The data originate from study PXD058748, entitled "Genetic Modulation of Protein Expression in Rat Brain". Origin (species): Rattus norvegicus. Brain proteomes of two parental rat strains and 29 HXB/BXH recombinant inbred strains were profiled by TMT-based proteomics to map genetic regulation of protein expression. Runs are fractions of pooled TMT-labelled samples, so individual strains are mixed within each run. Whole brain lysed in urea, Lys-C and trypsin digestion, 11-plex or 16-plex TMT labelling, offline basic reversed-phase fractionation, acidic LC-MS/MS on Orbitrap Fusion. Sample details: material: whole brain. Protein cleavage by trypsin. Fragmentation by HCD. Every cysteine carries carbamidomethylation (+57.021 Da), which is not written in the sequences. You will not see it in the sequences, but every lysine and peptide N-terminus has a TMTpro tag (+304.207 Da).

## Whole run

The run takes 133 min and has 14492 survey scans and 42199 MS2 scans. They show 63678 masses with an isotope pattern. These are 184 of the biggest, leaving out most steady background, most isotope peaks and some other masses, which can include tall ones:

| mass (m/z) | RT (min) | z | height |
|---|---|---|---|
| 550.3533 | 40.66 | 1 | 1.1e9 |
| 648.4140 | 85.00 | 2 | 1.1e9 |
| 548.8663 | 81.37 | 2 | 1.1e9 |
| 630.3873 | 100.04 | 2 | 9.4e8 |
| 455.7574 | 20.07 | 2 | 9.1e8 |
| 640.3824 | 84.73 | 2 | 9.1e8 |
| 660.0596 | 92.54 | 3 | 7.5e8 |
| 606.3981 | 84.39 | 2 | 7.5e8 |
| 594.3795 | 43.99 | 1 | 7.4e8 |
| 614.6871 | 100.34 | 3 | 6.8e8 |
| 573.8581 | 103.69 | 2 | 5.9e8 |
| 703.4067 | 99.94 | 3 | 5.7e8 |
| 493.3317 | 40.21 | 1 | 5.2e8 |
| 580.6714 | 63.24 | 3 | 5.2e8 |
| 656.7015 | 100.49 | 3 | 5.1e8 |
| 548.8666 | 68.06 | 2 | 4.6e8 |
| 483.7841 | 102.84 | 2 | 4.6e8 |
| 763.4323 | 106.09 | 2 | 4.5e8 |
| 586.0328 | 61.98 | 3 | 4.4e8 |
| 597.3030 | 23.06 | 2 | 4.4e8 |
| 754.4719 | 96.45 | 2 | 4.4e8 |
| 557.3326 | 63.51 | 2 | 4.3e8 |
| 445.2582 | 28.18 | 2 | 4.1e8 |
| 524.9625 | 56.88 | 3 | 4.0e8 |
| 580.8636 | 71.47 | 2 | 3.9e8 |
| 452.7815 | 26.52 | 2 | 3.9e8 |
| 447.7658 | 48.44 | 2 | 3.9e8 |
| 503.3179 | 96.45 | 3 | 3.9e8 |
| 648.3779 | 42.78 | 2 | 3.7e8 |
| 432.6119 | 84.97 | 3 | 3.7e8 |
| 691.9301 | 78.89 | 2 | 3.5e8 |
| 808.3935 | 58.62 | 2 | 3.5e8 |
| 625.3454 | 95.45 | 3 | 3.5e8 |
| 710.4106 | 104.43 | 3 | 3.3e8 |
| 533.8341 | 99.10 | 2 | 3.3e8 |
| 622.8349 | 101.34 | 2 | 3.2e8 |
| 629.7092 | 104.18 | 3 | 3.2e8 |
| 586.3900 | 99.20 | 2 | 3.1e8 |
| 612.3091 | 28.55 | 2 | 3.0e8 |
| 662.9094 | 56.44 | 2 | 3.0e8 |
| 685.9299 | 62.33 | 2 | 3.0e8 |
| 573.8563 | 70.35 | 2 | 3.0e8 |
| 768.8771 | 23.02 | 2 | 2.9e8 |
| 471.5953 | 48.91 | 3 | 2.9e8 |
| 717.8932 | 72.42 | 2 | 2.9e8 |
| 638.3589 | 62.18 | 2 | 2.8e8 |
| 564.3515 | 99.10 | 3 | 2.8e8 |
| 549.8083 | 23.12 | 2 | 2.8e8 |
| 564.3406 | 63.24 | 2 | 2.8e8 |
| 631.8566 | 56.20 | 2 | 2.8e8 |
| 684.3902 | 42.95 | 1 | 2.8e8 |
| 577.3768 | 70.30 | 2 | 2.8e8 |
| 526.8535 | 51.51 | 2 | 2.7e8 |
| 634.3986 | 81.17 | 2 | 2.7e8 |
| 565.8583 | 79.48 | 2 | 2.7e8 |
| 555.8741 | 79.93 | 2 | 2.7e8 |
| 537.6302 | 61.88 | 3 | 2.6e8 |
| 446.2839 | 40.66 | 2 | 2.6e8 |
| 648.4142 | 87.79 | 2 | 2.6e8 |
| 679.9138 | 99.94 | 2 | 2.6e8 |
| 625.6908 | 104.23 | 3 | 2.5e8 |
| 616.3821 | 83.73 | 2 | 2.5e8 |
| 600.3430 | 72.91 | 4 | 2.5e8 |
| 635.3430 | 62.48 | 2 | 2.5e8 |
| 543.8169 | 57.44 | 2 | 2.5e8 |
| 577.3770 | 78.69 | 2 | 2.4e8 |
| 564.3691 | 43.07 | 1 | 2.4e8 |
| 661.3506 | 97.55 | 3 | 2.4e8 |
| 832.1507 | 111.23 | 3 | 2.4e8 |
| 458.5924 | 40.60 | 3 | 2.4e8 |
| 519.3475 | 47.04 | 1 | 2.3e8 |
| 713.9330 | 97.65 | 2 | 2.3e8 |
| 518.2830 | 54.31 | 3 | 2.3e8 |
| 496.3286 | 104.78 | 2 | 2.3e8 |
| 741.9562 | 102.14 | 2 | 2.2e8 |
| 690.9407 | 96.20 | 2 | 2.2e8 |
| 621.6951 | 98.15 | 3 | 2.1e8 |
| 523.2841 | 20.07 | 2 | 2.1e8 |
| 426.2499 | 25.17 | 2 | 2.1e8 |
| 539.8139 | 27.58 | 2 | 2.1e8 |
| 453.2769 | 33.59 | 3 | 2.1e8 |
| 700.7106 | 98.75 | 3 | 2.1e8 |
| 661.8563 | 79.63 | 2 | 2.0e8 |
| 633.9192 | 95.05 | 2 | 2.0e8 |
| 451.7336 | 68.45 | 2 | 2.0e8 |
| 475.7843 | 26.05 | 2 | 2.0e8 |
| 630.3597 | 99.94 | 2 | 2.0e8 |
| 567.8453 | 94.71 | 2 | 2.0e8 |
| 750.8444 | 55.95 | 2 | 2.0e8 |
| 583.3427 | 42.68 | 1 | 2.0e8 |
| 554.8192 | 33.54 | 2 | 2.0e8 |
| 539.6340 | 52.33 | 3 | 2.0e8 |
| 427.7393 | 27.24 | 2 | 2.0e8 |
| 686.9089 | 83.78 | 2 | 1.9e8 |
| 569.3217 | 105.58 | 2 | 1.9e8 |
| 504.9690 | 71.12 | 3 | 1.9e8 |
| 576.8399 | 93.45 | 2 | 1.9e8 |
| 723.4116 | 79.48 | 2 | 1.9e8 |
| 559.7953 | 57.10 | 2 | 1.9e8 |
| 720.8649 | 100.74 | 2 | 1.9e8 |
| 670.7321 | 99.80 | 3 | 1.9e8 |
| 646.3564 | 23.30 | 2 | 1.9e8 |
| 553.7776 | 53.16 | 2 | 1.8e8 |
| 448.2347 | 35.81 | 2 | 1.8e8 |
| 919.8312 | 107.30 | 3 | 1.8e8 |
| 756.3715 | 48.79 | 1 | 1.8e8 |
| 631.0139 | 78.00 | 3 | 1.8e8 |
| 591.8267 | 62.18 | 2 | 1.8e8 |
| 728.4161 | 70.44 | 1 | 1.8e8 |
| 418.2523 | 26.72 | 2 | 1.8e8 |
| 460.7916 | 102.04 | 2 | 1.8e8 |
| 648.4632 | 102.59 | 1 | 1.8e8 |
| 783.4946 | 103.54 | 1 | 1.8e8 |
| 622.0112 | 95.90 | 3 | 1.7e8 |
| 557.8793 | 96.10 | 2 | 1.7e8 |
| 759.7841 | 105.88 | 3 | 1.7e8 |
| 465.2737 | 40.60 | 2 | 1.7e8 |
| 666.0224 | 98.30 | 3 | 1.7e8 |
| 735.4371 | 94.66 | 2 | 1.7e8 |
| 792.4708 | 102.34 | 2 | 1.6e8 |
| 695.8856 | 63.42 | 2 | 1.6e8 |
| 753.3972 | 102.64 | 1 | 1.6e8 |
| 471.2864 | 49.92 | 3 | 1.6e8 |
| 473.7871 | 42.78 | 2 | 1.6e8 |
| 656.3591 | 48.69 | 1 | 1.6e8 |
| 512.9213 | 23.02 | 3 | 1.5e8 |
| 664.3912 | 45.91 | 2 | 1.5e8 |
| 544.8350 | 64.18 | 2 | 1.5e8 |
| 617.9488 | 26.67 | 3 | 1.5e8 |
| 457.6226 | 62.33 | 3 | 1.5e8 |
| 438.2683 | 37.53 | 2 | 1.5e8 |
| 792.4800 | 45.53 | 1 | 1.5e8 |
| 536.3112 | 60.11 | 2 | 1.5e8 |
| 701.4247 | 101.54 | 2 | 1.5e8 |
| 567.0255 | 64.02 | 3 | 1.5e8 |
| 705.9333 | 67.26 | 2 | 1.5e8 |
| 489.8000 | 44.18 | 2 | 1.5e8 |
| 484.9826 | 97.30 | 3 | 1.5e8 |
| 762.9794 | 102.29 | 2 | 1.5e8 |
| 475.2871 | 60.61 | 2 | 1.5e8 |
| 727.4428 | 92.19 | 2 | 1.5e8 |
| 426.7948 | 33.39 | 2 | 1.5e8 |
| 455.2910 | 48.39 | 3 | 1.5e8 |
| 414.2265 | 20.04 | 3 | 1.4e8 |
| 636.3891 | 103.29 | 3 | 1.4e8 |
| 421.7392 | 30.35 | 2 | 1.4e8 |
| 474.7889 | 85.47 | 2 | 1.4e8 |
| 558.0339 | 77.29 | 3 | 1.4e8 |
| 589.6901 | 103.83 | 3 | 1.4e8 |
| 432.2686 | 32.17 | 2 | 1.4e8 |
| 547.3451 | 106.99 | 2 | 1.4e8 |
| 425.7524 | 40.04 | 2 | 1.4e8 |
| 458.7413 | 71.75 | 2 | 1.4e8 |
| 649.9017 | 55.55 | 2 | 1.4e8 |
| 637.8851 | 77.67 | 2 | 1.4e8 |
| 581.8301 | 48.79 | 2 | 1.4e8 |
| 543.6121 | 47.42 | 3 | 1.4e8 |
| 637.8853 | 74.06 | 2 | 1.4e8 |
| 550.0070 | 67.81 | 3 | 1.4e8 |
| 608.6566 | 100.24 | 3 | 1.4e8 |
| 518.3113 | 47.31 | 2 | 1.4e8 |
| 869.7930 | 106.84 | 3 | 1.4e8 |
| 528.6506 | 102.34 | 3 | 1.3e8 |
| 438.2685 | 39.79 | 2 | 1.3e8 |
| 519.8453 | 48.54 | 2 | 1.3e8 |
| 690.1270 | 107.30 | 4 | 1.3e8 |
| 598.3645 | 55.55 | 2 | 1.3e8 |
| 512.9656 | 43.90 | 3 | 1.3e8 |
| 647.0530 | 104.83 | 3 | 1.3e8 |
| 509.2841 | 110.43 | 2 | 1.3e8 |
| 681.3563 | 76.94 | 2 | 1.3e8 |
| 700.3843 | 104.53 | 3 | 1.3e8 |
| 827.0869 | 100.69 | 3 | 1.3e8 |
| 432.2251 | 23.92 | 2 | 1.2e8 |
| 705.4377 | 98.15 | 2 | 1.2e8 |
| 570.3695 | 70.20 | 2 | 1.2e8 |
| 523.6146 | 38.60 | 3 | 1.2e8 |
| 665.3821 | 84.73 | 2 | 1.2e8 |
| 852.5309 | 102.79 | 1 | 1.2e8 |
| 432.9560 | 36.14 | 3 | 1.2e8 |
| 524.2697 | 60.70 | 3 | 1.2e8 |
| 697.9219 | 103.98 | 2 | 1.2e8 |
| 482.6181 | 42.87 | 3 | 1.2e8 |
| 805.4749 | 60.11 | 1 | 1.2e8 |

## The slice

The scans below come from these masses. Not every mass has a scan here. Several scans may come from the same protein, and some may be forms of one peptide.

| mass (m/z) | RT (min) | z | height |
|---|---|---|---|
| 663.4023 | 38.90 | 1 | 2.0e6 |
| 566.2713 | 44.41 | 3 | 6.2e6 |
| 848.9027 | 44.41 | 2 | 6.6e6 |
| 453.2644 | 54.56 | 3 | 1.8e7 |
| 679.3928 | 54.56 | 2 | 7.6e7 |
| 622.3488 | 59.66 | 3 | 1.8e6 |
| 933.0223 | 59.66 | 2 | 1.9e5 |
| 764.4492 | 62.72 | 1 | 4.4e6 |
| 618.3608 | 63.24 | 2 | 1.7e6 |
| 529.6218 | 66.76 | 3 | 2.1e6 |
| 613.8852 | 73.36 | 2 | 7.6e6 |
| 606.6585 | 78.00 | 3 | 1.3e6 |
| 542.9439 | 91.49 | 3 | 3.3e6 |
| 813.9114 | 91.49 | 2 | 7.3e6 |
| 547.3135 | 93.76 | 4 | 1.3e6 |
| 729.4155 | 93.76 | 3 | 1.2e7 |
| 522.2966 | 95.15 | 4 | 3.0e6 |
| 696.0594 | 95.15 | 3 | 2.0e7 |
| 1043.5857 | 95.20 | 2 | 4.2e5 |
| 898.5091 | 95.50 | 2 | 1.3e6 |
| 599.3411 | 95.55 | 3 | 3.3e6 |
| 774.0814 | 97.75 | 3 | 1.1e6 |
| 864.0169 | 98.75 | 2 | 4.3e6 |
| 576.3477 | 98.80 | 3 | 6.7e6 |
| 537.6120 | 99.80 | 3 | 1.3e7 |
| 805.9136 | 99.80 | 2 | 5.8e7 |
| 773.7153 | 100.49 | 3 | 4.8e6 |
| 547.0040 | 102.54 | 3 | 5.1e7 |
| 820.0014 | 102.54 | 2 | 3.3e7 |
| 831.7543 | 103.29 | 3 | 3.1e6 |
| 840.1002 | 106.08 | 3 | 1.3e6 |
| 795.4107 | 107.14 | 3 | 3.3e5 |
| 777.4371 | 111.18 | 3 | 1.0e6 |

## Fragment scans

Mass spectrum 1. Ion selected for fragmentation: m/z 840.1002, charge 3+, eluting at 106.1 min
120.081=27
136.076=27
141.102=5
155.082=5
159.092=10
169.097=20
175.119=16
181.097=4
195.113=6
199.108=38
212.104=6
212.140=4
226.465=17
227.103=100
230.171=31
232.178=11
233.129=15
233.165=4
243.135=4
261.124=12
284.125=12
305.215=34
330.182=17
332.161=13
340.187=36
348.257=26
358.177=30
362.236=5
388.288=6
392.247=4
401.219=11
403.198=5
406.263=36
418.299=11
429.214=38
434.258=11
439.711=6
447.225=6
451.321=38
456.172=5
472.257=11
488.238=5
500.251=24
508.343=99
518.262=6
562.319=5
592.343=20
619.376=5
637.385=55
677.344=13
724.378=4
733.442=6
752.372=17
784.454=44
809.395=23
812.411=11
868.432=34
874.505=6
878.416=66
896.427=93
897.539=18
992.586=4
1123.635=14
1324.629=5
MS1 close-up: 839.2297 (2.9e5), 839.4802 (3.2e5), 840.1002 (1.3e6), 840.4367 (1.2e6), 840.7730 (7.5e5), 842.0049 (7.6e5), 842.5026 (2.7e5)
Possible peptides: {"TWCGSPPYAAPELFEGK": 0.90}
Protein: Serine/threonine-protein kinase SIK3 (Sik3, M0RD40)
Peak annotations: immonium F 120.08, immonium Y 136.08, int(AP-CO) 141.10, immonium W 159.09, int(AP) 169.10, int(PP) 195.11, int(PE-CO) 199.11, int(PE) 227.10, int(PY-CO) 233.13, int(EL) 243.14, int(PY) 261.12, whole tag 305.22, int(PYA) 332.16, int(PEL) 340.19, int(PPY) 358.18, int(PYAA) 403.20, b1+ 406.26, int(PPYA) 429.21, int(LFEG) 447.23, y1+ 451.32, int(PPYAA) 500.25, y2+ 508.34, y7++ 562.32, b2+ 592.34, y3-H2O+ 619.38, y3+ 637.39, a3+ 724.38, b3+ 752.37, y4+ 784.45, b4+ 809.40, a5+ 868.43, b5-H2O+ 878.42, b5+ 896.43, y5+ 897.54, y7+ 1123.64, b9+ 1324.63

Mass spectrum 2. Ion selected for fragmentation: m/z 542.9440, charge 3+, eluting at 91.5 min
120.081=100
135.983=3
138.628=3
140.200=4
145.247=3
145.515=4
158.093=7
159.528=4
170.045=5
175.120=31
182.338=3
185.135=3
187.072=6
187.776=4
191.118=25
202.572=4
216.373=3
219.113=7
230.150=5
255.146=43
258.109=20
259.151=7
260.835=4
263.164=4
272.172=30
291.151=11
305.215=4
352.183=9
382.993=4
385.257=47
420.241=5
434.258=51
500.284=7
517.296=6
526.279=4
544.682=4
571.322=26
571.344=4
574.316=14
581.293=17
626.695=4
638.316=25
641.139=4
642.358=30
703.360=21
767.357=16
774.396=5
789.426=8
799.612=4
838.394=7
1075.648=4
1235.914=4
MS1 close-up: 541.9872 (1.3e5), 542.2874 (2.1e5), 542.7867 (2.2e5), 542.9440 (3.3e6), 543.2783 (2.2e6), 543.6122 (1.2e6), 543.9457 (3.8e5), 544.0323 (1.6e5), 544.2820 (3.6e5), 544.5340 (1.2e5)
Possible peptides: {"EM[+15.9949]GEAFAADIPR": 0.99}
Protein: a variant or close relative of AP-2 complex subunit alpha-2 (Ap2a2, P18484)
Peak annotations: immonium F 120.08, y1-NH3+ 158.09, y1+ 175.12, int(GE) 187.07, int(AF-CO) 191.12, int(AF) 219.11, y2-NH3+ 255.15, int(GEA) 258.11, y2+ 272.17, whole tag 305.22, y3+ 385.26, b1+ 434.26, y4+ 500.28, b2-CH4SO+ 517.30, y5+ 571.32, b3-CH4SO+ 574.32, b2+ 581.29, b3+ 638.32, y6+ 642.36, b4-CH4SO+ 703.36, b4+ 767.36, b5-CH4SO+ 774.40, y7+ 789.43, b5+ 838.39

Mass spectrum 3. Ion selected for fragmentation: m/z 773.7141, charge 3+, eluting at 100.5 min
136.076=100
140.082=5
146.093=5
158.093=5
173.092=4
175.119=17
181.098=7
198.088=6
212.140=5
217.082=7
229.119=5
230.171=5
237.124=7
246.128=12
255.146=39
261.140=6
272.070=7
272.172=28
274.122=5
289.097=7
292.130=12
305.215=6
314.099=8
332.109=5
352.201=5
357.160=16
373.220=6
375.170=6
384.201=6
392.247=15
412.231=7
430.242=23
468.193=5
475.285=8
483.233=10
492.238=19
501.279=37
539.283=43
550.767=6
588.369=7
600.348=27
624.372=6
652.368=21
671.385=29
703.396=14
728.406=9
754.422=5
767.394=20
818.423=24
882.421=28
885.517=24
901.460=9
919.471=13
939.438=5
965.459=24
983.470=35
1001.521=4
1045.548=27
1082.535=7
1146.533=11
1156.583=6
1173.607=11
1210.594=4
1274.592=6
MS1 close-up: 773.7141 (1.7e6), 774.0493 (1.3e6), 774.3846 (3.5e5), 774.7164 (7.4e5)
Possible peptides: {"SM[+15.9949]IDDTYQCLTAVAGTPR": 0.99}
Protein: Neurochondrin (Ncdn, O35095)
Peak annotations: immonium Y 136.08, y1-NH3+ 158.09, int(TA) 173.09, y1+ 175.12, int(DT) 217.08, int(ID) 229.12, int(CL-CO) 246.13, y2-NH3+ 255.15, y2+ 272.17, int(CL) 274.12, int(QC) 289.10, int(YQ) 292.13, whole tag 305.22, int(DDT-H2O) 314.10, int(DDT) 332.11, int(CLT-H2O) 357.16, y3+ 373.22, int(CLT) 375.17, b1+ 392.25, y4-H2O+ 412.23, y4+ 430.24, b2-CH4SO+ 475.29, y5+ 501.28, b2+ 539.28, b3-CH4SO+ 588.37, y6+ 600.35, a3+ 624.37, b3+ 652.37, y7+ 671.39, b4-CH4SO+ 703.40, y8-H2O+ 754.42, b4+ 767.39, b5-CH4SO+ 818.42, b5+ 882.42, y9+ 885.52, b6-CH4SO+ 919.47, b6-H2O+ 965.46, b6+ 983.47, y10+ 1045.55, b7-CH4SO+ 1082.54, b7+ 1146.53, y11-NH3+ 1156.58, y11+ 1173.61, b8-CH4SO+ 1210.59, b8+ 1274.59

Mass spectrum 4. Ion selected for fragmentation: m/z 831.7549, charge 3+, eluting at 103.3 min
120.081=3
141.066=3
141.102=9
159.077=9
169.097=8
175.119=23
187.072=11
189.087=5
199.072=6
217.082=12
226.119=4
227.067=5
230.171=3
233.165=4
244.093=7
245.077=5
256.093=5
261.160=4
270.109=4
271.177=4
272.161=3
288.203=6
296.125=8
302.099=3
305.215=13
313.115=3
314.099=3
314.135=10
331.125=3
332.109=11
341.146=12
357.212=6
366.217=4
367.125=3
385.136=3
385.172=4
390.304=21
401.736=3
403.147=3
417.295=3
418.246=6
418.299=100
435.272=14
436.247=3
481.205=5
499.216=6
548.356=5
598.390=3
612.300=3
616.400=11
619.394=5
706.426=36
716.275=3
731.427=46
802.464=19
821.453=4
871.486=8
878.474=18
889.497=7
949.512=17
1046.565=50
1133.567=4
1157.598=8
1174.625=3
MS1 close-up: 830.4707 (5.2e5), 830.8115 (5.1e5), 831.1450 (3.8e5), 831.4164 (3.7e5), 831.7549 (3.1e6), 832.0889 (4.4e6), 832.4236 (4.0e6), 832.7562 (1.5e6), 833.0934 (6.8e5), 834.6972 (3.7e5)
Possible peptides: {"LPTDASEDADQPAGDSAIFLR": 0.99}
Protein: Coiled-coil domain-containing protein 22 (Ccdc22, P86182)
Peak annotations: immonium F 120.08, int(AS-H2O) 141.07, int(PA-CO) 141.10, int(AS) 159.08, int(PA) 169.10, y1+ 175.12, int(DA) 187.07, int(TD-CO) 189.09, int(TD-H2O) 199.07, int(TD) 217.08, int(QP) 226.12, int(ED-H2O) 227.07, int(IF-CO) 233.17, int(DQ) 244.09, int(ED) 245.08, int(IF) 261.16, y2-NH3+ 271.18, int(SAI) 272.16, y2+ 288.20, int(PTD-H2O) 296.13, int(DAD) 302.10, whole tag 305.22, int(SED-H2O) 314.10, int(PTD) 314.14, int(AGDS) 331.13, int(SED) 332.11, int(DQP) 341.15, int(PTDA) 385.17, a1+ 390.30, int(DASE) 403.15, y3-NH3+ 418.25, b1+ 418.30, y3+ 435.27, int(PAGDSA) 499.22, y4+ 548.36, b3-H2O+ 598.39, b3+ 616.40, y5+ 619.39, y6+ 706.43, b4+ 731.43, b5+ 802.46, y7+ 821.45, b6-H2O+ 871.49, y8+ 878.47, b6+ 889.50, y9+ 949.51, y10+ 1046.57, b8+ 1133.57, y11-NH3+ 1157.60, y11+ 1174.63

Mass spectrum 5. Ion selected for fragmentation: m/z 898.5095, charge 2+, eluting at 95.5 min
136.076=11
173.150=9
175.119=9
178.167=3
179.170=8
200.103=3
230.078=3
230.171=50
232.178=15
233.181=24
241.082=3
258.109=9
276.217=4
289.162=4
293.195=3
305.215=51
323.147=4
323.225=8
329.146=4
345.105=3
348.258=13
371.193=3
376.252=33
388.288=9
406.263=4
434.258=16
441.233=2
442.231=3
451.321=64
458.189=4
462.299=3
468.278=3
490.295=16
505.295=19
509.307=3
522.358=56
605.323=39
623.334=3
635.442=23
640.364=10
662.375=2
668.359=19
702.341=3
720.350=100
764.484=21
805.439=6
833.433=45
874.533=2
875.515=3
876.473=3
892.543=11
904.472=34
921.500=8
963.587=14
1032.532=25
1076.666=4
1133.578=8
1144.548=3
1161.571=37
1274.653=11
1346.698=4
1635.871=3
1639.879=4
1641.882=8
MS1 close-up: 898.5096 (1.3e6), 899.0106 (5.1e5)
Possible peptides: {"ANDDLAQEIAK": 0.99}
Protein: Protein O-glucosyltransferase 1 (Poglut1, G3V9D0)
Peak annotations: int(AQ) 200.10, int(ND) 230.08, int(QE) 258.11, whole tag 305.22, int(AQE) 329.15, int(NDD) 345.11, a1+ 348.26, int(QEI) 371.19, b1+ 376.25, int(LAQE) 442.23, y1+ 451.32, int(NDDL) 458.19, a2+ 462.30, b2+ 490.30, y2+ 522.36, b3+ 605.32, y3+ 635.44, b4-H2O+ 702.34, b4+ 720.35, y4+ 764.48, a5+ 805.44, b5+ 833.43, y5-H2O+ 874.53, y5-NH3+ 875.52, a6+ 876.47, y5+ 892.54, b6+ 904.47, y6+ 963.59, b7+ 1032.53, y7+ 1076.67, a8+ 1133.58, b8-NH3+ 1144.55, b8+ 1161.57, b9+ 1274.65

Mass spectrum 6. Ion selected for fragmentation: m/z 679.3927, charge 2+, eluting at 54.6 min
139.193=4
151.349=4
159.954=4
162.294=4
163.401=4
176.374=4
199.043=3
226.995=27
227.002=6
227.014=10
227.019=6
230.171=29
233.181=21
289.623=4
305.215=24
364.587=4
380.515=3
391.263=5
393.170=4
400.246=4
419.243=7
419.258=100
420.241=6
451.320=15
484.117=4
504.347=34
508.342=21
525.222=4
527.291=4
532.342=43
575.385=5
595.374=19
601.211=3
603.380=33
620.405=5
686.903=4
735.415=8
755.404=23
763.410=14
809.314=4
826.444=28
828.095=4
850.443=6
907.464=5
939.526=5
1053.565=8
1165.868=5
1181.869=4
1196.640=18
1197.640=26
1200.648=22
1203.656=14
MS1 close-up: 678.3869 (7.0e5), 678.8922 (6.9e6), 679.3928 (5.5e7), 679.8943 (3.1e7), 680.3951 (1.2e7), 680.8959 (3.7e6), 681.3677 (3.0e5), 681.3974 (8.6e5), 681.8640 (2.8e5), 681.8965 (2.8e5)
Possible peptides: {"NIACSGK": 0.99}
Protein: Glycogen phosphorylase, brain form (Pygb, P53534)
Peak annotations: whole tag 305.22, a1+ 391.26, b1+ 419.26, y1+ 451.32, a2+ 504.35, y2+ 508.34, b2+ 532.34, a3+ 575.39, y3+ 595.37, b3+ 603.38, a4+ 735.42, y4+ 755.40, b4+ 763.41, y5+ 826.44, b5+ 850.44, b6+ 907.46, y6+ 939.53

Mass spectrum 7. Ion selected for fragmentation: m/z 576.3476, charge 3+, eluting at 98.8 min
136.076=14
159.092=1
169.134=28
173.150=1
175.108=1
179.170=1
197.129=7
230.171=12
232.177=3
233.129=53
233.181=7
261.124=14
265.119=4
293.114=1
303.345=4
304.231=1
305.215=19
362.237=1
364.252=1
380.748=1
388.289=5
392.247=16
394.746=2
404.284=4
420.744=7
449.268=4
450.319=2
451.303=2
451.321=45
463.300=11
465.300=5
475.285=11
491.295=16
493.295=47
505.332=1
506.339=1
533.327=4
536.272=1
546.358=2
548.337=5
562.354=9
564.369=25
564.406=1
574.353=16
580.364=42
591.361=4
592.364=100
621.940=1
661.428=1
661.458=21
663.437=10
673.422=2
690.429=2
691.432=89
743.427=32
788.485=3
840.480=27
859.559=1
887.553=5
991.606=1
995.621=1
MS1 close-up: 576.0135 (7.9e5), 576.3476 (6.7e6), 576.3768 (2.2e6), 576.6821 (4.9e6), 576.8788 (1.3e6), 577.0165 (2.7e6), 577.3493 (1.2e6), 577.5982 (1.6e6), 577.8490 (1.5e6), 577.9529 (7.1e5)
Possible peptides: {"STVVPVPYEK": 0.99}
Protein: General transcription factor II-I (Gtf2i, Q5U2Y1)
Peak annotations: immonium Y 136.08, int(VP-CO) 169.13, int(VP) 197.13, int(PY-CO) 233.13, int(PY) 261.12, int(YE-CO) 265.12, int(YE) 293.11, whole tag 305.22, a1+ 364.25, b1+ 392.25, y4++ 420.74, y1+ 451.32, a2+ 465.30, b2-H2O+ 475.29, b2+ 493.30, y2-H2O+ 562.35, a3+ 564.37, b3-H2O+ 574.35, y2+ 580.36, b3+ 592.36, a4+ 663.44, b4-H2O+ 673.42, b4+ 691.43, y3+ 743.43, b5+ 788.49, y4+ 840.48, a6+ 859.56, b6+ 887.55

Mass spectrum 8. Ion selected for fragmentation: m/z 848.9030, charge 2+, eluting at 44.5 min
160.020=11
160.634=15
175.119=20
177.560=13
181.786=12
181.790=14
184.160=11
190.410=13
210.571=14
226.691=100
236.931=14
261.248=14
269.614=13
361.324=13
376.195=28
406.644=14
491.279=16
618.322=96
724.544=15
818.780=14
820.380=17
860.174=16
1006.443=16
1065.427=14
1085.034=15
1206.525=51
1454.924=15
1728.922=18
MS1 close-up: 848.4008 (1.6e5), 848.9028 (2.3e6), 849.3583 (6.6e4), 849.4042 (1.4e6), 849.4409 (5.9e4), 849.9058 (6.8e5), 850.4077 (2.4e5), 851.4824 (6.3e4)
Possible peptides: {"ADAEGESDLENSR": 0.99}
Protein: Talin 1 (Tln1, G3V852)
Peak annotations: y1+ 175.12, y3+ 376.20, b2+ 491.28, y5+ 618.32, y7+ 820.38, y9+ 1006.44, y11+ 1206.53

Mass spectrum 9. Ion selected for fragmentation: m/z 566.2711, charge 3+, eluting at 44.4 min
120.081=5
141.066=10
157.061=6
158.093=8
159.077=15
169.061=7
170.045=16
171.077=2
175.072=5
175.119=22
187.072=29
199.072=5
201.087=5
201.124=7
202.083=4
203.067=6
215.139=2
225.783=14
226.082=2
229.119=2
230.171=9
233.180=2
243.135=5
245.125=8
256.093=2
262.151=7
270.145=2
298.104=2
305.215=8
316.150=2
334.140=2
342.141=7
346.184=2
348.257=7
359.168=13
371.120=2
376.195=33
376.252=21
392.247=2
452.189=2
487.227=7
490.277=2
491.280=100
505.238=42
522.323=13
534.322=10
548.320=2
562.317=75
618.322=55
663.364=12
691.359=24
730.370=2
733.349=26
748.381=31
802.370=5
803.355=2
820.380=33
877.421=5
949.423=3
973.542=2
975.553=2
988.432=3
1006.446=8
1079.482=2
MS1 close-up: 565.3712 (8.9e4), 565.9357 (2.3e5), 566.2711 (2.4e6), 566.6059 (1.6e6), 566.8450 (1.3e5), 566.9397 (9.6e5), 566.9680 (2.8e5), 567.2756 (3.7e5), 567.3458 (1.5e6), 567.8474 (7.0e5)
Same neutral mass as scan 8, in a different charge state and at about the same time. Recurring here: that scan's b2+, y1+, y3+, y5+, y7+ and y9+.
Possible peptides: {"ADAEGESDLENSR": 0.99}
Protein: Talin 1 (Tln1, G3V852)
Peak annotations: y1-NH3+ 158.09, int(DA-CO) 159.08, int(SD-CO) 175.07, y1+ 175.12, int(DA) 187.07, int(AE) 201.09, int(DL-CO) 201.12, int(NS) 202.08, int(SD) 203.07, int(LE-CO) 215.14, int(DL) 229.12, int(LE) 243.14, y2-NH3+ 245.13, y2+ 262.15, whole tag 305.22, int(SDL) 316.15, a1+ 348.26, y3-NH3+ 359.17, y3+ 376.20, b1+ 376.25, y4-H2O+ 487.23, b2+ 491.28, y4+ 505.24, a3+ 534.32, b3+ 562.32, y5+ 618.32, a4+ 663.36, b4+ 691.36, b5-H2O+ 730.37, y6+ 733.35, b5+ 748.38, y7-H2O+ 802.37, y7-NH3+ 803.36, y7+ 820.38, b6+ 877.42, y8+ 949.42, y9-H2O+ 988.43, y9+ 1006.45, b8+ 1079.48

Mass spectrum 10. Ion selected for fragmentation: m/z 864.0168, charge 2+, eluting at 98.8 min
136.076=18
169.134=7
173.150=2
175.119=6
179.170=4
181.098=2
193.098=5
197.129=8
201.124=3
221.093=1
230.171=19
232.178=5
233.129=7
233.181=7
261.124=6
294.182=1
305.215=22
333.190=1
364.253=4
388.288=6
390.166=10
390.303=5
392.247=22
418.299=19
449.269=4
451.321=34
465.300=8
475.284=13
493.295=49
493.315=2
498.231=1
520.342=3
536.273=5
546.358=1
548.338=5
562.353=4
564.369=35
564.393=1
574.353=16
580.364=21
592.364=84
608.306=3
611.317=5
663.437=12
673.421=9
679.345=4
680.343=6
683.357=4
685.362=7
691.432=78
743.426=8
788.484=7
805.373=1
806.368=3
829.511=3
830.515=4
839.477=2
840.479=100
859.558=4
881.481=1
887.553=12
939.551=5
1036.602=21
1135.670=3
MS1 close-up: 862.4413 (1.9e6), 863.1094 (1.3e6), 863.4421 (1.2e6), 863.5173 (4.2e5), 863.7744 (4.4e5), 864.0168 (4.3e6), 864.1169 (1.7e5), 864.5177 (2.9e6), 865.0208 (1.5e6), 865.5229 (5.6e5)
The same neutral mass as scan 7, in a different charge state and at about the same time. Shared peaks include that scan's b3+, b4+, b5+, b6+, y1+, y2+, y3+ and y4+.
Possible peptides: {"STVVPVPYEK": 0.99}
Protein: General transcription factor II-I (Gtf2i, Q5U2Y1)
Peak annotations: immonium Y 136.08, int(VP-CO) 169.13, int(VP) 197.13, int(TV) 201.12, int(PY-CO) 233.13, int(PY) 261.12, int(PVP) 294.18, whole tag 305.22, a1+ 364.25, int(PYE) 390.17, b1+ 392.25, y1+ 451.32, a2+ 465.30, b2-H2O+ 475.28, b2+ 493.30, y2-H2O+ 562.35, a3+ 564.37, b3-H2O+ 574.35, y2+ 580.36, b3+ 592.36, a4+ 663.44, b4-H2O+ 673.42, b4+ 691.43, y3+ 743.43, b5+ 788.48, y4+ 840.48, a6+ 859.56, b6+ 887.55, y5+ 939.55, y6+ 1036.60, y7+ 1135.67

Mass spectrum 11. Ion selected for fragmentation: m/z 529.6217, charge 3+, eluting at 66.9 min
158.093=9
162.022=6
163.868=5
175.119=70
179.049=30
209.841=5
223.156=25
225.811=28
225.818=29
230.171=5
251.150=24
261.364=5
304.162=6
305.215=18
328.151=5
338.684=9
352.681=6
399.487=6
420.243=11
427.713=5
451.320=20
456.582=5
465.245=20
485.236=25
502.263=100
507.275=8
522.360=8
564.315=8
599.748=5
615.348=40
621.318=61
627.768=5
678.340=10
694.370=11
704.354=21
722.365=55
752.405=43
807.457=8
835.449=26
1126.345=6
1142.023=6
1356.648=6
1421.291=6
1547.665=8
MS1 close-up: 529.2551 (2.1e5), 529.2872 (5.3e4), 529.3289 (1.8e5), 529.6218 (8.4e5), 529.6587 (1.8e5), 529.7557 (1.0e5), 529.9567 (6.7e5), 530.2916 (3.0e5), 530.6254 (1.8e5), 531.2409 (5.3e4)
Possible peptides: {"DSNTLHLPTER": 0.99}
Protein: Serine/threonine-protein kinase SIK3 (Sik3, M0RD40)
Peak annotations: y1-NH3+ 158.09, y1+ 175.12, int(LH-CO) 223.16, int(LH) 251.15, y2+ 304.16, whole tag 305.22, int(PTE) 328.15, b1+ 420.24, y4-NH3+ 485.24, y4+ 502.26, b2+ 507.28, y5+ 615.35, b3+ 621.32, a4+ 694.37, b4-H2O+ 704.35, b4+ 722.37, y6+ 752.41, a5+ 807.46, b5+ 835.45

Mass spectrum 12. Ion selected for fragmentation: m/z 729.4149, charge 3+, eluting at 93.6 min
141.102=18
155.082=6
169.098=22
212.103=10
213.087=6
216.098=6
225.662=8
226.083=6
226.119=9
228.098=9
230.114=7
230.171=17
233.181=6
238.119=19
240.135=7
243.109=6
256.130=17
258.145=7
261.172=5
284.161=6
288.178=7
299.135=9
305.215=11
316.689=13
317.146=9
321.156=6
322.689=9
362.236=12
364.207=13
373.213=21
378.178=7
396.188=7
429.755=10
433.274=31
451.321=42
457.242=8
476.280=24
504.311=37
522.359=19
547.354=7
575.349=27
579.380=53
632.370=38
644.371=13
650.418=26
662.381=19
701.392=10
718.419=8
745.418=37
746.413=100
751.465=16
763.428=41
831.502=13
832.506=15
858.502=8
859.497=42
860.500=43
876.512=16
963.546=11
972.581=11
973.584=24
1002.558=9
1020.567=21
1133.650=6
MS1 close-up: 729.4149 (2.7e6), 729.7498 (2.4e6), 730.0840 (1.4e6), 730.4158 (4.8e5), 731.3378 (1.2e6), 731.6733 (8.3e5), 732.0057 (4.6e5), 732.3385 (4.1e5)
Possible peptides: {"GNVSTISGLSSQTAGAK": 0.99}
Protein: Neurobeachin (Nbea, A0A8I6AP41)
Peak annotations: int(QT-H2O) 212.10, int(SQ) 216.10, int(QT) 230.11, int(ISG-H2O) 240.14, int(ISG) 258.15, int(SQT-H2O) 299.14, whole tag 305.22, int(SQT) 317.15, b1+ 362.24, y1+ 451.32, b2+ 476.28, y2+ 522.36, a3+ 547.35, b3+ 575.35, y3+ 579.38, b4-H2O+ 644.37, y4+ 650.42, b4+ 662.38, b5-H2O+ 745.42, y5+ 751.47, b5+ 763.43, b6-H2O+ 858.50, b6+ 876.51, b7+ 963.55, b8-H2O+ 1002.56, b8+ 1020.57, b9+ 1133.65

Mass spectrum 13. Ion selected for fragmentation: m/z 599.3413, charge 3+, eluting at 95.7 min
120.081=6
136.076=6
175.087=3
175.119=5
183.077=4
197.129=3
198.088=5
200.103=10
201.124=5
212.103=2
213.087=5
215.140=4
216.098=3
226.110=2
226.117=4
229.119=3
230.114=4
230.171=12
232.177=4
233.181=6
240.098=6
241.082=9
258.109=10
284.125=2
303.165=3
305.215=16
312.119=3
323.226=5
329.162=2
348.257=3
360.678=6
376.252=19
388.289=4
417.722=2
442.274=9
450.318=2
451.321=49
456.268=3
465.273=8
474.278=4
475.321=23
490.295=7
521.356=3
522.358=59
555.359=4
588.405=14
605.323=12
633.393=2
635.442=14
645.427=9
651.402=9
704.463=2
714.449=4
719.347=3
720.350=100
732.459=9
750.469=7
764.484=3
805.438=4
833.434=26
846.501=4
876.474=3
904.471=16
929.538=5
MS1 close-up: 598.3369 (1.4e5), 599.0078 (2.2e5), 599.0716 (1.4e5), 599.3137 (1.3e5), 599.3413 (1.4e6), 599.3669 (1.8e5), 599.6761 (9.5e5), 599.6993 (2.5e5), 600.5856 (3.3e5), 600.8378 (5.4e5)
Same neutral mass as scan 5, at another charge and at about the same time. Recurring here: that scan's b3+, b4+, b5+, b6+, y1+, y2+, y3+ and y4+.
Possible peptides: {"ANDDLAQEIAK": 0.99}
Protein: Protein O-glucosyltransferase 1 (Poglut1, G3V9D0)
Peak annotations: int(AQ) 200.10, int(DL-CO) 201.12, int(DL) 229.12, int(QE-CO) 230.11, int(QE-H2O) 240.10, int(QE) 258.11, whole tag 305.22, a1+ 348.26, b1+ 376.25, y1+ 451.32, b2+ 490.30, y2+ 522.36, b3+ 605.32, y3+ 635.44, b4+ 720.35, y4+ 764.48, a5+ 805.44, b5+ 833.43, a6+ 876.47, b6+ 904.47

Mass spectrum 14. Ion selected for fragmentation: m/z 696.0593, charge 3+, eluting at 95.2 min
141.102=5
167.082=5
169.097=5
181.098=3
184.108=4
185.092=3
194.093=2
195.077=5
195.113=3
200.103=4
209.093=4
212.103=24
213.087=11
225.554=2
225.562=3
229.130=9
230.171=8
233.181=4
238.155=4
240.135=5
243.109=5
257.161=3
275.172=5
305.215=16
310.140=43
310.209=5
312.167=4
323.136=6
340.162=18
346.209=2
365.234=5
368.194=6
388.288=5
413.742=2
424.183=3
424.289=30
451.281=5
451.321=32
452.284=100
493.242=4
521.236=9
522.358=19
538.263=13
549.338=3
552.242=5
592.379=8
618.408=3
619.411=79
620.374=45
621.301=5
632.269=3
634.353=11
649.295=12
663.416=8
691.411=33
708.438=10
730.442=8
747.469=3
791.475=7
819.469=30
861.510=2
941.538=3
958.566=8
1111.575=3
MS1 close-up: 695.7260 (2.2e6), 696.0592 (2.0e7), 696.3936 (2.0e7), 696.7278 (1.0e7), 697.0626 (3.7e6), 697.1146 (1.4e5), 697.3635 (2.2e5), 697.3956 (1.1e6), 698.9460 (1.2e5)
Possible peptides: {"FPAAQPPDPNQPAK": 0.99}
Protein: Dematin actin binding protein (Dmtn, A0A8I6AT61)
Peak annotations: int(PA-CO) 141.10, int(PA) 169.10, int(PN-CO) 184.11, int(PD-CO) 185.09, int(PP) 195.11, int(AQ) 200.10, int(PN) 212.10, int(PD) 213.09, int(PAA) 240.14, int(NQ) 243.11, whole tag 305.22, int(PPD) 310.14, y3++ 310.21, int(PNQ) 340.16, int(PAAQ) 368.19, int(PDPN) 424.18, a1+ 424.29, y1+ 451.32, b1+ 452.28, int(PPDPN) 521.24, y2+ 522.36, b2+ 549.34, int(PDPNQ) 552.24, a3+ 592.38, y3+ 619.41, b3+ 620.37, y9++ 634.35, int(PPDPNQ) 649.30, a4+ 663.42, b4+ 691.41, y4-NH3+ 730.44, y4+ 747.47, a5+ 791.48, b5+ 819.47, y5+ 861.51, y6-NH3+ 941.54, y6+ 958.57, b8-NH3+ 1111.58

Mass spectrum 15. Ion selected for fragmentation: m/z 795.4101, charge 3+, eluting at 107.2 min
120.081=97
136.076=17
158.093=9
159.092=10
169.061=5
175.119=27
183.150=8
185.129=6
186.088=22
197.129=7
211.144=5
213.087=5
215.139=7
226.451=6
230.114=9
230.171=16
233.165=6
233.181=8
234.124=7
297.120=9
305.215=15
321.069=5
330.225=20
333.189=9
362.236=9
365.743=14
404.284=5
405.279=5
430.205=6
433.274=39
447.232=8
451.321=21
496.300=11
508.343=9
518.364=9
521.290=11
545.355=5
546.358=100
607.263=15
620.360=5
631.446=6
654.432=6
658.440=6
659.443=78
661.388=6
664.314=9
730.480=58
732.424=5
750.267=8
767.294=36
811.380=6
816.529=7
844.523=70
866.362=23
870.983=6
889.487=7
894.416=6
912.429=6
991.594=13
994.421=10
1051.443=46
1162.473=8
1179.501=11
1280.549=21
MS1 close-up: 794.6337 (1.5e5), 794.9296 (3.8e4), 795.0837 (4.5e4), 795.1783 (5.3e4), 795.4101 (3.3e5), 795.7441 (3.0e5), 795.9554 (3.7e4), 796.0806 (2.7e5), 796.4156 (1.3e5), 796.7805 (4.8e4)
Possible peptides: {"GALLANFLTQGQVCCNGTR": 0.99}
Protein: 4-trimethylaminobutyraldehyde dehydrogenase (Aldh9a1, Q9JLJ3)
Peak annotations: immonium F 120.08, y1-NH3+ 158.09, y1+ 175.12, int(AL) 185.13, int(AN) 186.09, int(LT-H2O) 197.13, int(LT) 215.14, int(TQ) 230.11, whole tag 305.22, int(CC) 321.07, y3+ 333.19, b1+ 362.24, a2+ 405.28, y4-NH3+ 430.21, b2+ 433.27, y4+ 447.23, a3+ 518.36, b3+ 546.36, y5+ 607.26, a4+ 631.45, b4+ 659.44, b5+ 730.48, y6-NH3+ 750.27, y6+ 767.29, a6+ 816.53, b6+ 844.52, y7+ 866.36, b7+ 991.59, y8+ 994.42, y9+ 1051.44, y10-NH3+ 1162.47, y10+ 1179.50, y11+ 1280.55

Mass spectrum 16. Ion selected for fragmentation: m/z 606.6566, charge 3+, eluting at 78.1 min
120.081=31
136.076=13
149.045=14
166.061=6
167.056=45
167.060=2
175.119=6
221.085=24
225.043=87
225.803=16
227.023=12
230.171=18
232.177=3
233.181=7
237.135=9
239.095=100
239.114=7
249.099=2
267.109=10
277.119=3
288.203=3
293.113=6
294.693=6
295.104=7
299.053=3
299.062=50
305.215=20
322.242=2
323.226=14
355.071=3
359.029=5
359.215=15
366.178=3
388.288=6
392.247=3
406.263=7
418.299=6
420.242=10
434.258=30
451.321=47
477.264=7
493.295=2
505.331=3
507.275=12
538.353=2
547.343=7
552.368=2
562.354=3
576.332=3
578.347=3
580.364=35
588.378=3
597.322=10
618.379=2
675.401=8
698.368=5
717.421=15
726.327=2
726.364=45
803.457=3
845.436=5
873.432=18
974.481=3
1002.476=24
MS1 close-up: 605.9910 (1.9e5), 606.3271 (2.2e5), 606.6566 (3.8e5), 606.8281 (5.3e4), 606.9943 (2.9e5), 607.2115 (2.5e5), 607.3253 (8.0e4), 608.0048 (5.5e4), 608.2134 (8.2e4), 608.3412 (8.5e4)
Possible peptides: {"EYEFEVHEK": 0.99}
Protein: Endothelin-converting enzyme-like 1 (Ecel1, Q9JHL3)
Peak annotations: immonium F 120.08, immonium Y 136.08, whole tag 305.22, y3++ 359.22, int(EVH) 366.18, a1+ 406.26, b1+ 434.26, y1+ 451.32, y2-H2O+ 562.35, y2+ 580.36, b2+ 597.32, a3+ 698.37, y3+ 717.42, b3+ 726.36, a4+ 845.44, b4+ 873.43, a5+ 974.48, b5+ 1002.48

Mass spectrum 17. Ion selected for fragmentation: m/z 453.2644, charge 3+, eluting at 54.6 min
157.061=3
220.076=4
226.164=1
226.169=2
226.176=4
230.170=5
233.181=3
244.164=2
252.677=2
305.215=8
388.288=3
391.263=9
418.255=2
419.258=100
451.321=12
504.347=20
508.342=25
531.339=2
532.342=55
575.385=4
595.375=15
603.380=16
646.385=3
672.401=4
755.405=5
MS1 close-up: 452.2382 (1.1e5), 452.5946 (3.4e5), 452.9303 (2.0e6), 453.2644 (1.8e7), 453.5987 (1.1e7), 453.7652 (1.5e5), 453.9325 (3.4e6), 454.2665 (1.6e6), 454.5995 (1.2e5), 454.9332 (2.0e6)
Same neutral mass as scan 6, at another charge and at about the same time. The peaks in common include that scan's b1+, b2+, b3+, y1+, y2+, y3+ and y4+.
Possible peptides: {"NIACSGK": 0.98}
Protein: Glycogen phosphorylase, brain form (Pygb, P53534)
Peak annotations: y1++ 226.16, whole tag 305.22, a1+ 391.26, b1+ 419.26, y1+ 451.32, a2+ 504.35, y2+ 508.34, b2+ 532.34, a3+ 575.39, y3+ 595.38, b3+ 603.38, y4+ 755.41

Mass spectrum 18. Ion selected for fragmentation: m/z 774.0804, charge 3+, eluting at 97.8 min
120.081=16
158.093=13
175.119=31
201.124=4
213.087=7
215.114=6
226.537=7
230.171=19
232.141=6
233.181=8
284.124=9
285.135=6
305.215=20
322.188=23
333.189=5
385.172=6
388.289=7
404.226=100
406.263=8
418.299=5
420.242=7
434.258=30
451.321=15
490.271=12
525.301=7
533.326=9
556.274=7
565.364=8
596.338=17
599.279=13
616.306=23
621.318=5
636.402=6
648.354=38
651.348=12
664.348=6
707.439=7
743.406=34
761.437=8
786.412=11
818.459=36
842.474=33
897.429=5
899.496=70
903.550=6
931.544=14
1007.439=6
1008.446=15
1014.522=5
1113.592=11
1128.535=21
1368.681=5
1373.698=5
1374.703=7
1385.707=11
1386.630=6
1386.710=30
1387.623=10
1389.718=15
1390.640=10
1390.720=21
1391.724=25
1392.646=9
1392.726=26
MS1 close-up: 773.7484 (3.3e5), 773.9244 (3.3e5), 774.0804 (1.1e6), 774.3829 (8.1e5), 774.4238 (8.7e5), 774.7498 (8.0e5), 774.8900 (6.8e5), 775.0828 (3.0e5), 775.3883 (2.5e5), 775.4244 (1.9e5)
Possible peptides: {"GYAFVHFETQEAANK": 0.99}
Protein: Polyadenylate-binding protein (Pabpc4, G3V9N0)
Peak annotations: immonium F 120.08, whole tag 305.22, y1+ 451.32, b6++ 490.27, b2+ 525.30, y2+ 565.36, b3+ 596.34, y3+ 636.40, y4+ 707.44, b4+ 743.41, b5+ 842.47

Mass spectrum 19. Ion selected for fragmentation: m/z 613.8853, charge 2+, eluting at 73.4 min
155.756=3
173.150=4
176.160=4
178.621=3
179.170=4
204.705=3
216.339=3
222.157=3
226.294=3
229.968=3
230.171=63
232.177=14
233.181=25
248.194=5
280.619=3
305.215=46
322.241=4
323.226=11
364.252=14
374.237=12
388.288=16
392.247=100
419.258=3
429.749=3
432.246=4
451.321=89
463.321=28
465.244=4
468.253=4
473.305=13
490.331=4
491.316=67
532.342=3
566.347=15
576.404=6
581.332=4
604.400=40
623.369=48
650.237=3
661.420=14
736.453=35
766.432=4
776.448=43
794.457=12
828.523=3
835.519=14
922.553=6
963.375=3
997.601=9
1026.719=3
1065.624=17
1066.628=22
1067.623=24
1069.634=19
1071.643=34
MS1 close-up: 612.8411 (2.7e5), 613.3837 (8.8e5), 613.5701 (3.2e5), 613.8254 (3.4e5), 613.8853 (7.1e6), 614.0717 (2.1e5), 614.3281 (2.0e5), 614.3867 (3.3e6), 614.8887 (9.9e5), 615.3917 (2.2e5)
Possible peptides: unassigned

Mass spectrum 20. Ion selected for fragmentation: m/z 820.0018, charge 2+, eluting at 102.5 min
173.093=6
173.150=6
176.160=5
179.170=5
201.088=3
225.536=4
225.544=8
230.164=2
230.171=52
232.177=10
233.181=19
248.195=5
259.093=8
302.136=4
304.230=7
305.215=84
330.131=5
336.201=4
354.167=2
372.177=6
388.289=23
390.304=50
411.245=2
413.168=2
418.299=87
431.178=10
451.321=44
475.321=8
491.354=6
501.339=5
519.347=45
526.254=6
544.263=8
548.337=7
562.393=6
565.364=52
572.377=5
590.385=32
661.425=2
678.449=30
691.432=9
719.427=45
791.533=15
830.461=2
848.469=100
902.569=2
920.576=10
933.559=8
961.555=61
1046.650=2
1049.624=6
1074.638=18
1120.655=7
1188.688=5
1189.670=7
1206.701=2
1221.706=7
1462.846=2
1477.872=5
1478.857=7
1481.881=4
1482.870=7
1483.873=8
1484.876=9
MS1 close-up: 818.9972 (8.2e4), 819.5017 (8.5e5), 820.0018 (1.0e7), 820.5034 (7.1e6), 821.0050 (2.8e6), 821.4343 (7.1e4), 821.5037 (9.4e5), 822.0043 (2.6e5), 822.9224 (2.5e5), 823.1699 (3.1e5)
Possible peptides: {"LTAEELLNK": 0.99}
Protein: AP2-associated protein kinase 1 (Aak1, P0C1X8)
Peak annotations: int(TA) 173.09, int(AE) 201.09, int(EE) 259.09, int(TAE) 302.14, whole tag 305.22, int(AEE) 330.13, int(EEL-H2O) 354.17, int(EEL) 372.18, a1+ 390.30, b1+ 418.30, int(TAEE) 431.18, y1+ 451.32, a2+ 491.35, b2-H2O+ 501.34, b2+ 519.35, y2-NH3+ 548.34, a3+ 562.39, y2+ 565.36, b3-H2O+ 572.38, b3+ 590.39, y3-NH3+ 661.43, y3+ 678.45, a4+ 691.43, b4+ 719.43, y4+ 791.53, b5-H2O+ 830.46, b5+ 848.47, y5-H2O+ 902.57, y5+ 920.58, a6+ 933.56, b6+ 961.56, a7+ 1046.65, y6+ 1049.62, b7+ 1074.64, y7+ 1120.66, b8+ 1188.69, y8+ 1221.71

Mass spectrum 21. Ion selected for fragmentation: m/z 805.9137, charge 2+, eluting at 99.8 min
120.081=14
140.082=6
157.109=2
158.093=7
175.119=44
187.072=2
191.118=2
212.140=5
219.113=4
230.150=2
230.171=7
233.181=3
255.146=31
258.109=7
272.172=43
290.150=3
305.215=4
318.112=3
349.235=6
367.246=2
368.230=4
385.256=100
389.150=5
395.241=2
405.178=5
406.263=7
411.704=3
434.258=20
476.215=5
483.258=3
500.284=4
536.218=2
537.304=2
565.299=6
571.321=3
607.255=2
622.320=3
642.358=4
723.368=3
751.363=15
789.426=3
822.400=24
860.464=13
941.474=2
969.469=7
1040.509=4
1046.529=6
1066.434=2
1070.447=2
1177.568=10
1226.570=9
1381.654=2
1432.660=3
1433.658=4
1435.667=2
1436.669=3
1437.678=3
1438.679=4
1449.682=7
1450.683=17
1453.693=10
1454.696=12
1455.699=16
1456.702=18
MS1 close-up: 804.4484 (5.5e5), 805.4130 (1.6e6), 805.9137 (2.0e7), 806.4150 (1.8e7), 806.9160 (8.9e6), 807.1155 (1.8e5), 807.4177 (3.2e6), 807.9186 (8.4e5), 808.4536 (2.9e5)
Compared with scan 2, this peptide measures about 16.00 Da lighter. Shared peaks include that scan's b1+, y1+, y2+, y3+, y4+, y5+, y6+ and y7+. Moved by the same mass: scan 2's b2+ to 565.30, b3+ to 622.32, b4+ to 751.36, b5+ to 822.40.
Possible peptides: {"EMGEAFAADIPR": 0.99}
Protein: a variant or close relative of AP-2 complex subunit alpha-2 (Ap2a2, P18484)
Peak annotations: immonium F 120.08, y1-H2O+ 157.11, y1-NH3+ 158.09, y1+ 175.12, int(GE) 187.07, int(AF-CO) 191.12, int(AF) 219.11, y2-NH3+ 255.15, int(GEA) 258.11, y2+ 272.17, int(AFA) 290.15, whole tag 305.22, int(MGE) 318.11, y3-H2O+ 367.25, y3-NH3+ 368.23, y3+ 385.26, int(MGEA) 389.15, int(GEAF) 405.18, a1+ 406.26, b1+ 434.26, y4-NH3+ 483.26, y4+ 500.28, a2+ 537.30, b2+ 565.30, y5+ 571.32, b3+ 622.32, y6+ 642.36, a4+ 723.37, b4+ 751.36, y7+ 789.43, b5+ 822.40, y8+ 860.46, a6+ 941.47, b6+ 969.47, b7+ 1040.51, y10+ 1046.53, y11+ 1177.57, b9+ 1226.57

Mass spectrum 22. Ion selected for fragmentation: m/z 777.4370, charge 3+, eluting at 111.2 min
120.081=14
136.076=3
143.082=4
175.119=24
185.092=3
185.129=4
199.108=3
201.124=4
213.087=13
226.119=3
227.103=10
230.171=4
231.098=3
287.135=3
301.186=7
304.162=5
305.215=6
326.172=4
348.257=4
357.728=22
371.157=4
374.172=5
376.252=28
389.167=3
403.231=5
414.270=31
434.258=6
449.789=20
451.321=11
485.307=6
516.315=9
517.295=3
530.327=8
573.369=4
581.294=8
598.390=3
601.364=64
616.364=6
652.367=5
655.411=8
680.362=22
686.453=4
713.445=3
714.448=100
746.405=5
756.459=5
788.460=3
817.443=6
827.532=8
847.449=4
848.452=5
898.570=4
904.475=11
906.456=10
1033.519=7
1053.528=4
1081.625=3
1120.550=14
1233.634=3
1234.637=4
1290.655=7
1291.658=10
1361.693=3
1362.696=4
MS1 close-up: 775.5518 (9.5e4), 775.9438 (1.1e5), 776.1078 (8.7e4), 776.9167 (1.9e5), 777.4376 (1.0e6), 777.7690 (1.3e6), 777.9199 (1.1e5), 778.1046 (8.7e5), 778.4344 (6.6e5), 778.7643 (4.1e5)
Possible peptides: {"APGALLAAAGLSESATEIVER": 0.99}
Protein: Vacuolar protein sorting-associated protein 51 homolog (Vps51, A6HZC7)
Peak annotations: int(AA) 143.08, y1+ 175.12, int(AL) 185.13, int(LS) 201.12, int(TE-H2O) 213.09, int(PGA) 226.12, int(TE) 231.10, y2-NH3+ 287.14, y2+ 304.16, whole tag 305.22, a1+ 348.26, b1+ 376.25, int(ESAT) 389.17, y3+ 403.23, y4+ 516.32, b3+ 530.33, a4+ 573.37, b4+ 601.36, a5+ 686.45, b5+ 714.45, y6+ 746.41, y7+ 817.44, b6+ 827.53, b7+ 898.57, y8+ 904.48, y9+ 1033.52, y10+ 1120.55, y11+ 1233.63, y11+ isotope 1234.64, y12+ 1290.66, y12+ isotope 1291.66, y13+ 1361.69, y13+ isotope 1362.70

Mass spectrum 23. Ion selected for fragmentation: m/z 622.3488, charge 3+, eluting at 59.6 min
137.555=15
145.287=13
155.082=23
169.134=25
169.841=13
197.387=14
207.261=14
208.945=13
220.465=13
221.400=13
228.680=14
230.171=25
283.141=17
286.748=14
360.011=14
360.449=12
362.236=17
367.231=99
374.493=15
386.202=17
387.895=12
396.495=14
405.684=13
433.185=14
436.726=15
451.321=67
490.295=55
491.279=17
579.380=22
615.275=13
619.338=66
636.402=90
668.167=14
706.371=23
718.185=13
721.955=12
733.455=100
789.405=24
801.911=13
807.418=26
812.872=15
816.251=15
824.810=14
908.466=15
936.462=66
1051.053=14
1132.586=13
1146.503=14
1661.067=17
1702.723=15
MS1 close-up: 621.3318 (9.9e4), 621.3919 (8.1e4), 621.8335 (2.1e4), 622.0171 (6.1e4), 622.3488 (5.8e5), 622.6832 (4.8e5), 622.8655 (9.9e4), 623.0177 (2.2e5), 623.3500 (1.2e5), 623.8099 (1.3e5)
Possible peptides: {"GQESTEPVPGQK": 0.99}
Protein: Translation initiation factor eIF2B subunit gamma (Eif2b3, P70541)
Peak annotations: int(PG) 155.08, int(PGQ) 283.14, b1+ 362.24, y4++ 367.23, y1+ 451.32, b2+ 490.30, y2+ 579.38, b3+ 619.34, y3+ 636.40, b4+ 706.37, y4+ 733.46, b5-H2O+ 789.41, b5+ 807.42, a6+ 908.47, b6+ 936.46, b8+ 1132.59

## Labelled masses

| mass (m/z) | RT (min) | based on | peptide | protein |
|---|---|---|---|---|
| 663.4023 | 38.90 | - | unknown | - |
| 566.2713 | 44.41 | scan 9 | ADAEGESDLENSR | Tln1 |
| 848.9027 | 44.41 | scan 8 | ADAEGESDLENSR | Tln1 |
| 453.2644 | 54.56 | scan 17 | NIACSGK | Pygb |
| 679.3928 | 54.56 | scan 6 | NIACSGK | Pygb |
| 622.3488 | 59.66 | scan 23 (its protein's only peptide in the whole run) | GQESTEPVPGQK | Eif2b3 (rests on one peptide) |
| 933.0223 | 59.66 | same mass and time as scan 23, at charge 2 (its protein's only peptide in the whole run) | GQESTEPVPGQK | Eif2b3 (rests on one peptide) |
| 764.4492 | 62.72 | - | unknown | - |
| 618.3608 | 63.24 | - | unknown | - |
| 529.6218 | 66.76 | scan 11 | DSNTLHLPTER | Sik3 |
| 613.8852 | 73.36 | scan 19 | unknown | - |
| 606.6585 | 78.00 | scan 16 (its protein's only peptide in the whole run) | EYEFEVHEK | Ecel1 (rests on one peptide) |
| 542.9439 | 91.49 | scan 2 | EM[+15.9949]GEAFAADIPR | a variant or close relative of Ap2a2 |
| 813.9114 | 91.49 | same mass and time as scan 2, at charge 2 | EM[+15.9949]GEAFAADIPR | a variant or close relative of Ap2a2 |
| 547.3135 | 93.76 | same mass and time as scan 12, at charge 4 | GNVSTISGLSSQTAGAK | Nbea |
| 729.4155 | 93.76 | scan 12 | GNVSTISGLSSQTAGAK | Nbea |
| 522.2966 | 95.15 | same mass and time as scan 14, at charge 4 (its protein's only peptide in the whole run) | FPAAQPPDPNQPAK | Dmtn (rests on one peptide) |
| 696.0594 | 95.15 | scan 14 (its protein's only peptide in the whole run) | FPAAQPPDPNQPAK | Dmtn (rests on one peptide) |
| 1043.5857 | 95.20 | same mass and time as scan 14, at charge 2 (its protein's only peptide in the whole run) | FPAAQPPDPNQPAK | Dmtn (rests on one peptide) |
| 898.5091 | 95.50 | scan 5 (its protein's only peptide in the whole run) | ANDDLAQEIAK | Poglut1 (rests on one peptide) |
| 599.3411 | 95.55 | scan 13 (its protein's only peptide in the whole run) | ANDDLAQEIAK | Poglut1 (rests on one peptide) |
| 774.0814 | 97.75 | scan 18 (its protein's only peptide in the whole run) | GYAFVHFETQEAANK | Pabpc4 (rests on one peptide) |
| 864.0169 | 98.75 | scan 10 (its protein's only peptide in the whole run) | STVVPVPYEK | Gtf2i (rests on one peptide) |
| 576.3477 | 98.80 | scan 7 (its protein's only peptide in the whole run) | STVVPVPYEK | Gtf2i (rests on one peptide) |
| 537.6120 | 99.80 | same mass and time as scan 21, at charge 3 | EMGEAFAADIPR | a variant or close relative of Ap2a2 |
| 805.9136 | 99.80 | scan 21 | EMGEAFAADIPR | a variant or close relative of Ap2a2 |
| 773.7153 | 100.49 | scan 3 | SM[+15.9949]IDDTYQCLTAVAGTPR | Ncdn |
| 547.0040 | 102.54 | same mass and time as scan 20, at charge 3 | LTAEELLNK | Aak1 |
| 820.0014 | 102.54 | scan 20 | LTAEELLNK | Aak1 |
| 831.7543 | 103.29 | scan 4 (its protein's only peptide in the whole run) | LPTDASEDADQPAGDSAIFLR | Ccdc22 (rests on one peptide) |
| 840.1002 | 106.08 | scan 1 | TWCGSPPYAAPELFEGK | Sik3 |
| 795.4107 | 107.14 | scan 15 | GALLANFLTQGQVCCNGTR | Aldh9a1 |
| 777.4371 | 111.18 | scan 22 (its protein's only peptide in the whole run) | APGALLAAAGLSESATEIVER | Vps51 (rests on one peptide) |

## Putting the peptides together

- Scans 1 and 11: 2 peptides of Serine/threonine-protein kinase SIK3 (Sik3, M0RD40). These scans cover residues 221-237 and 656-666 of its 1369 residues.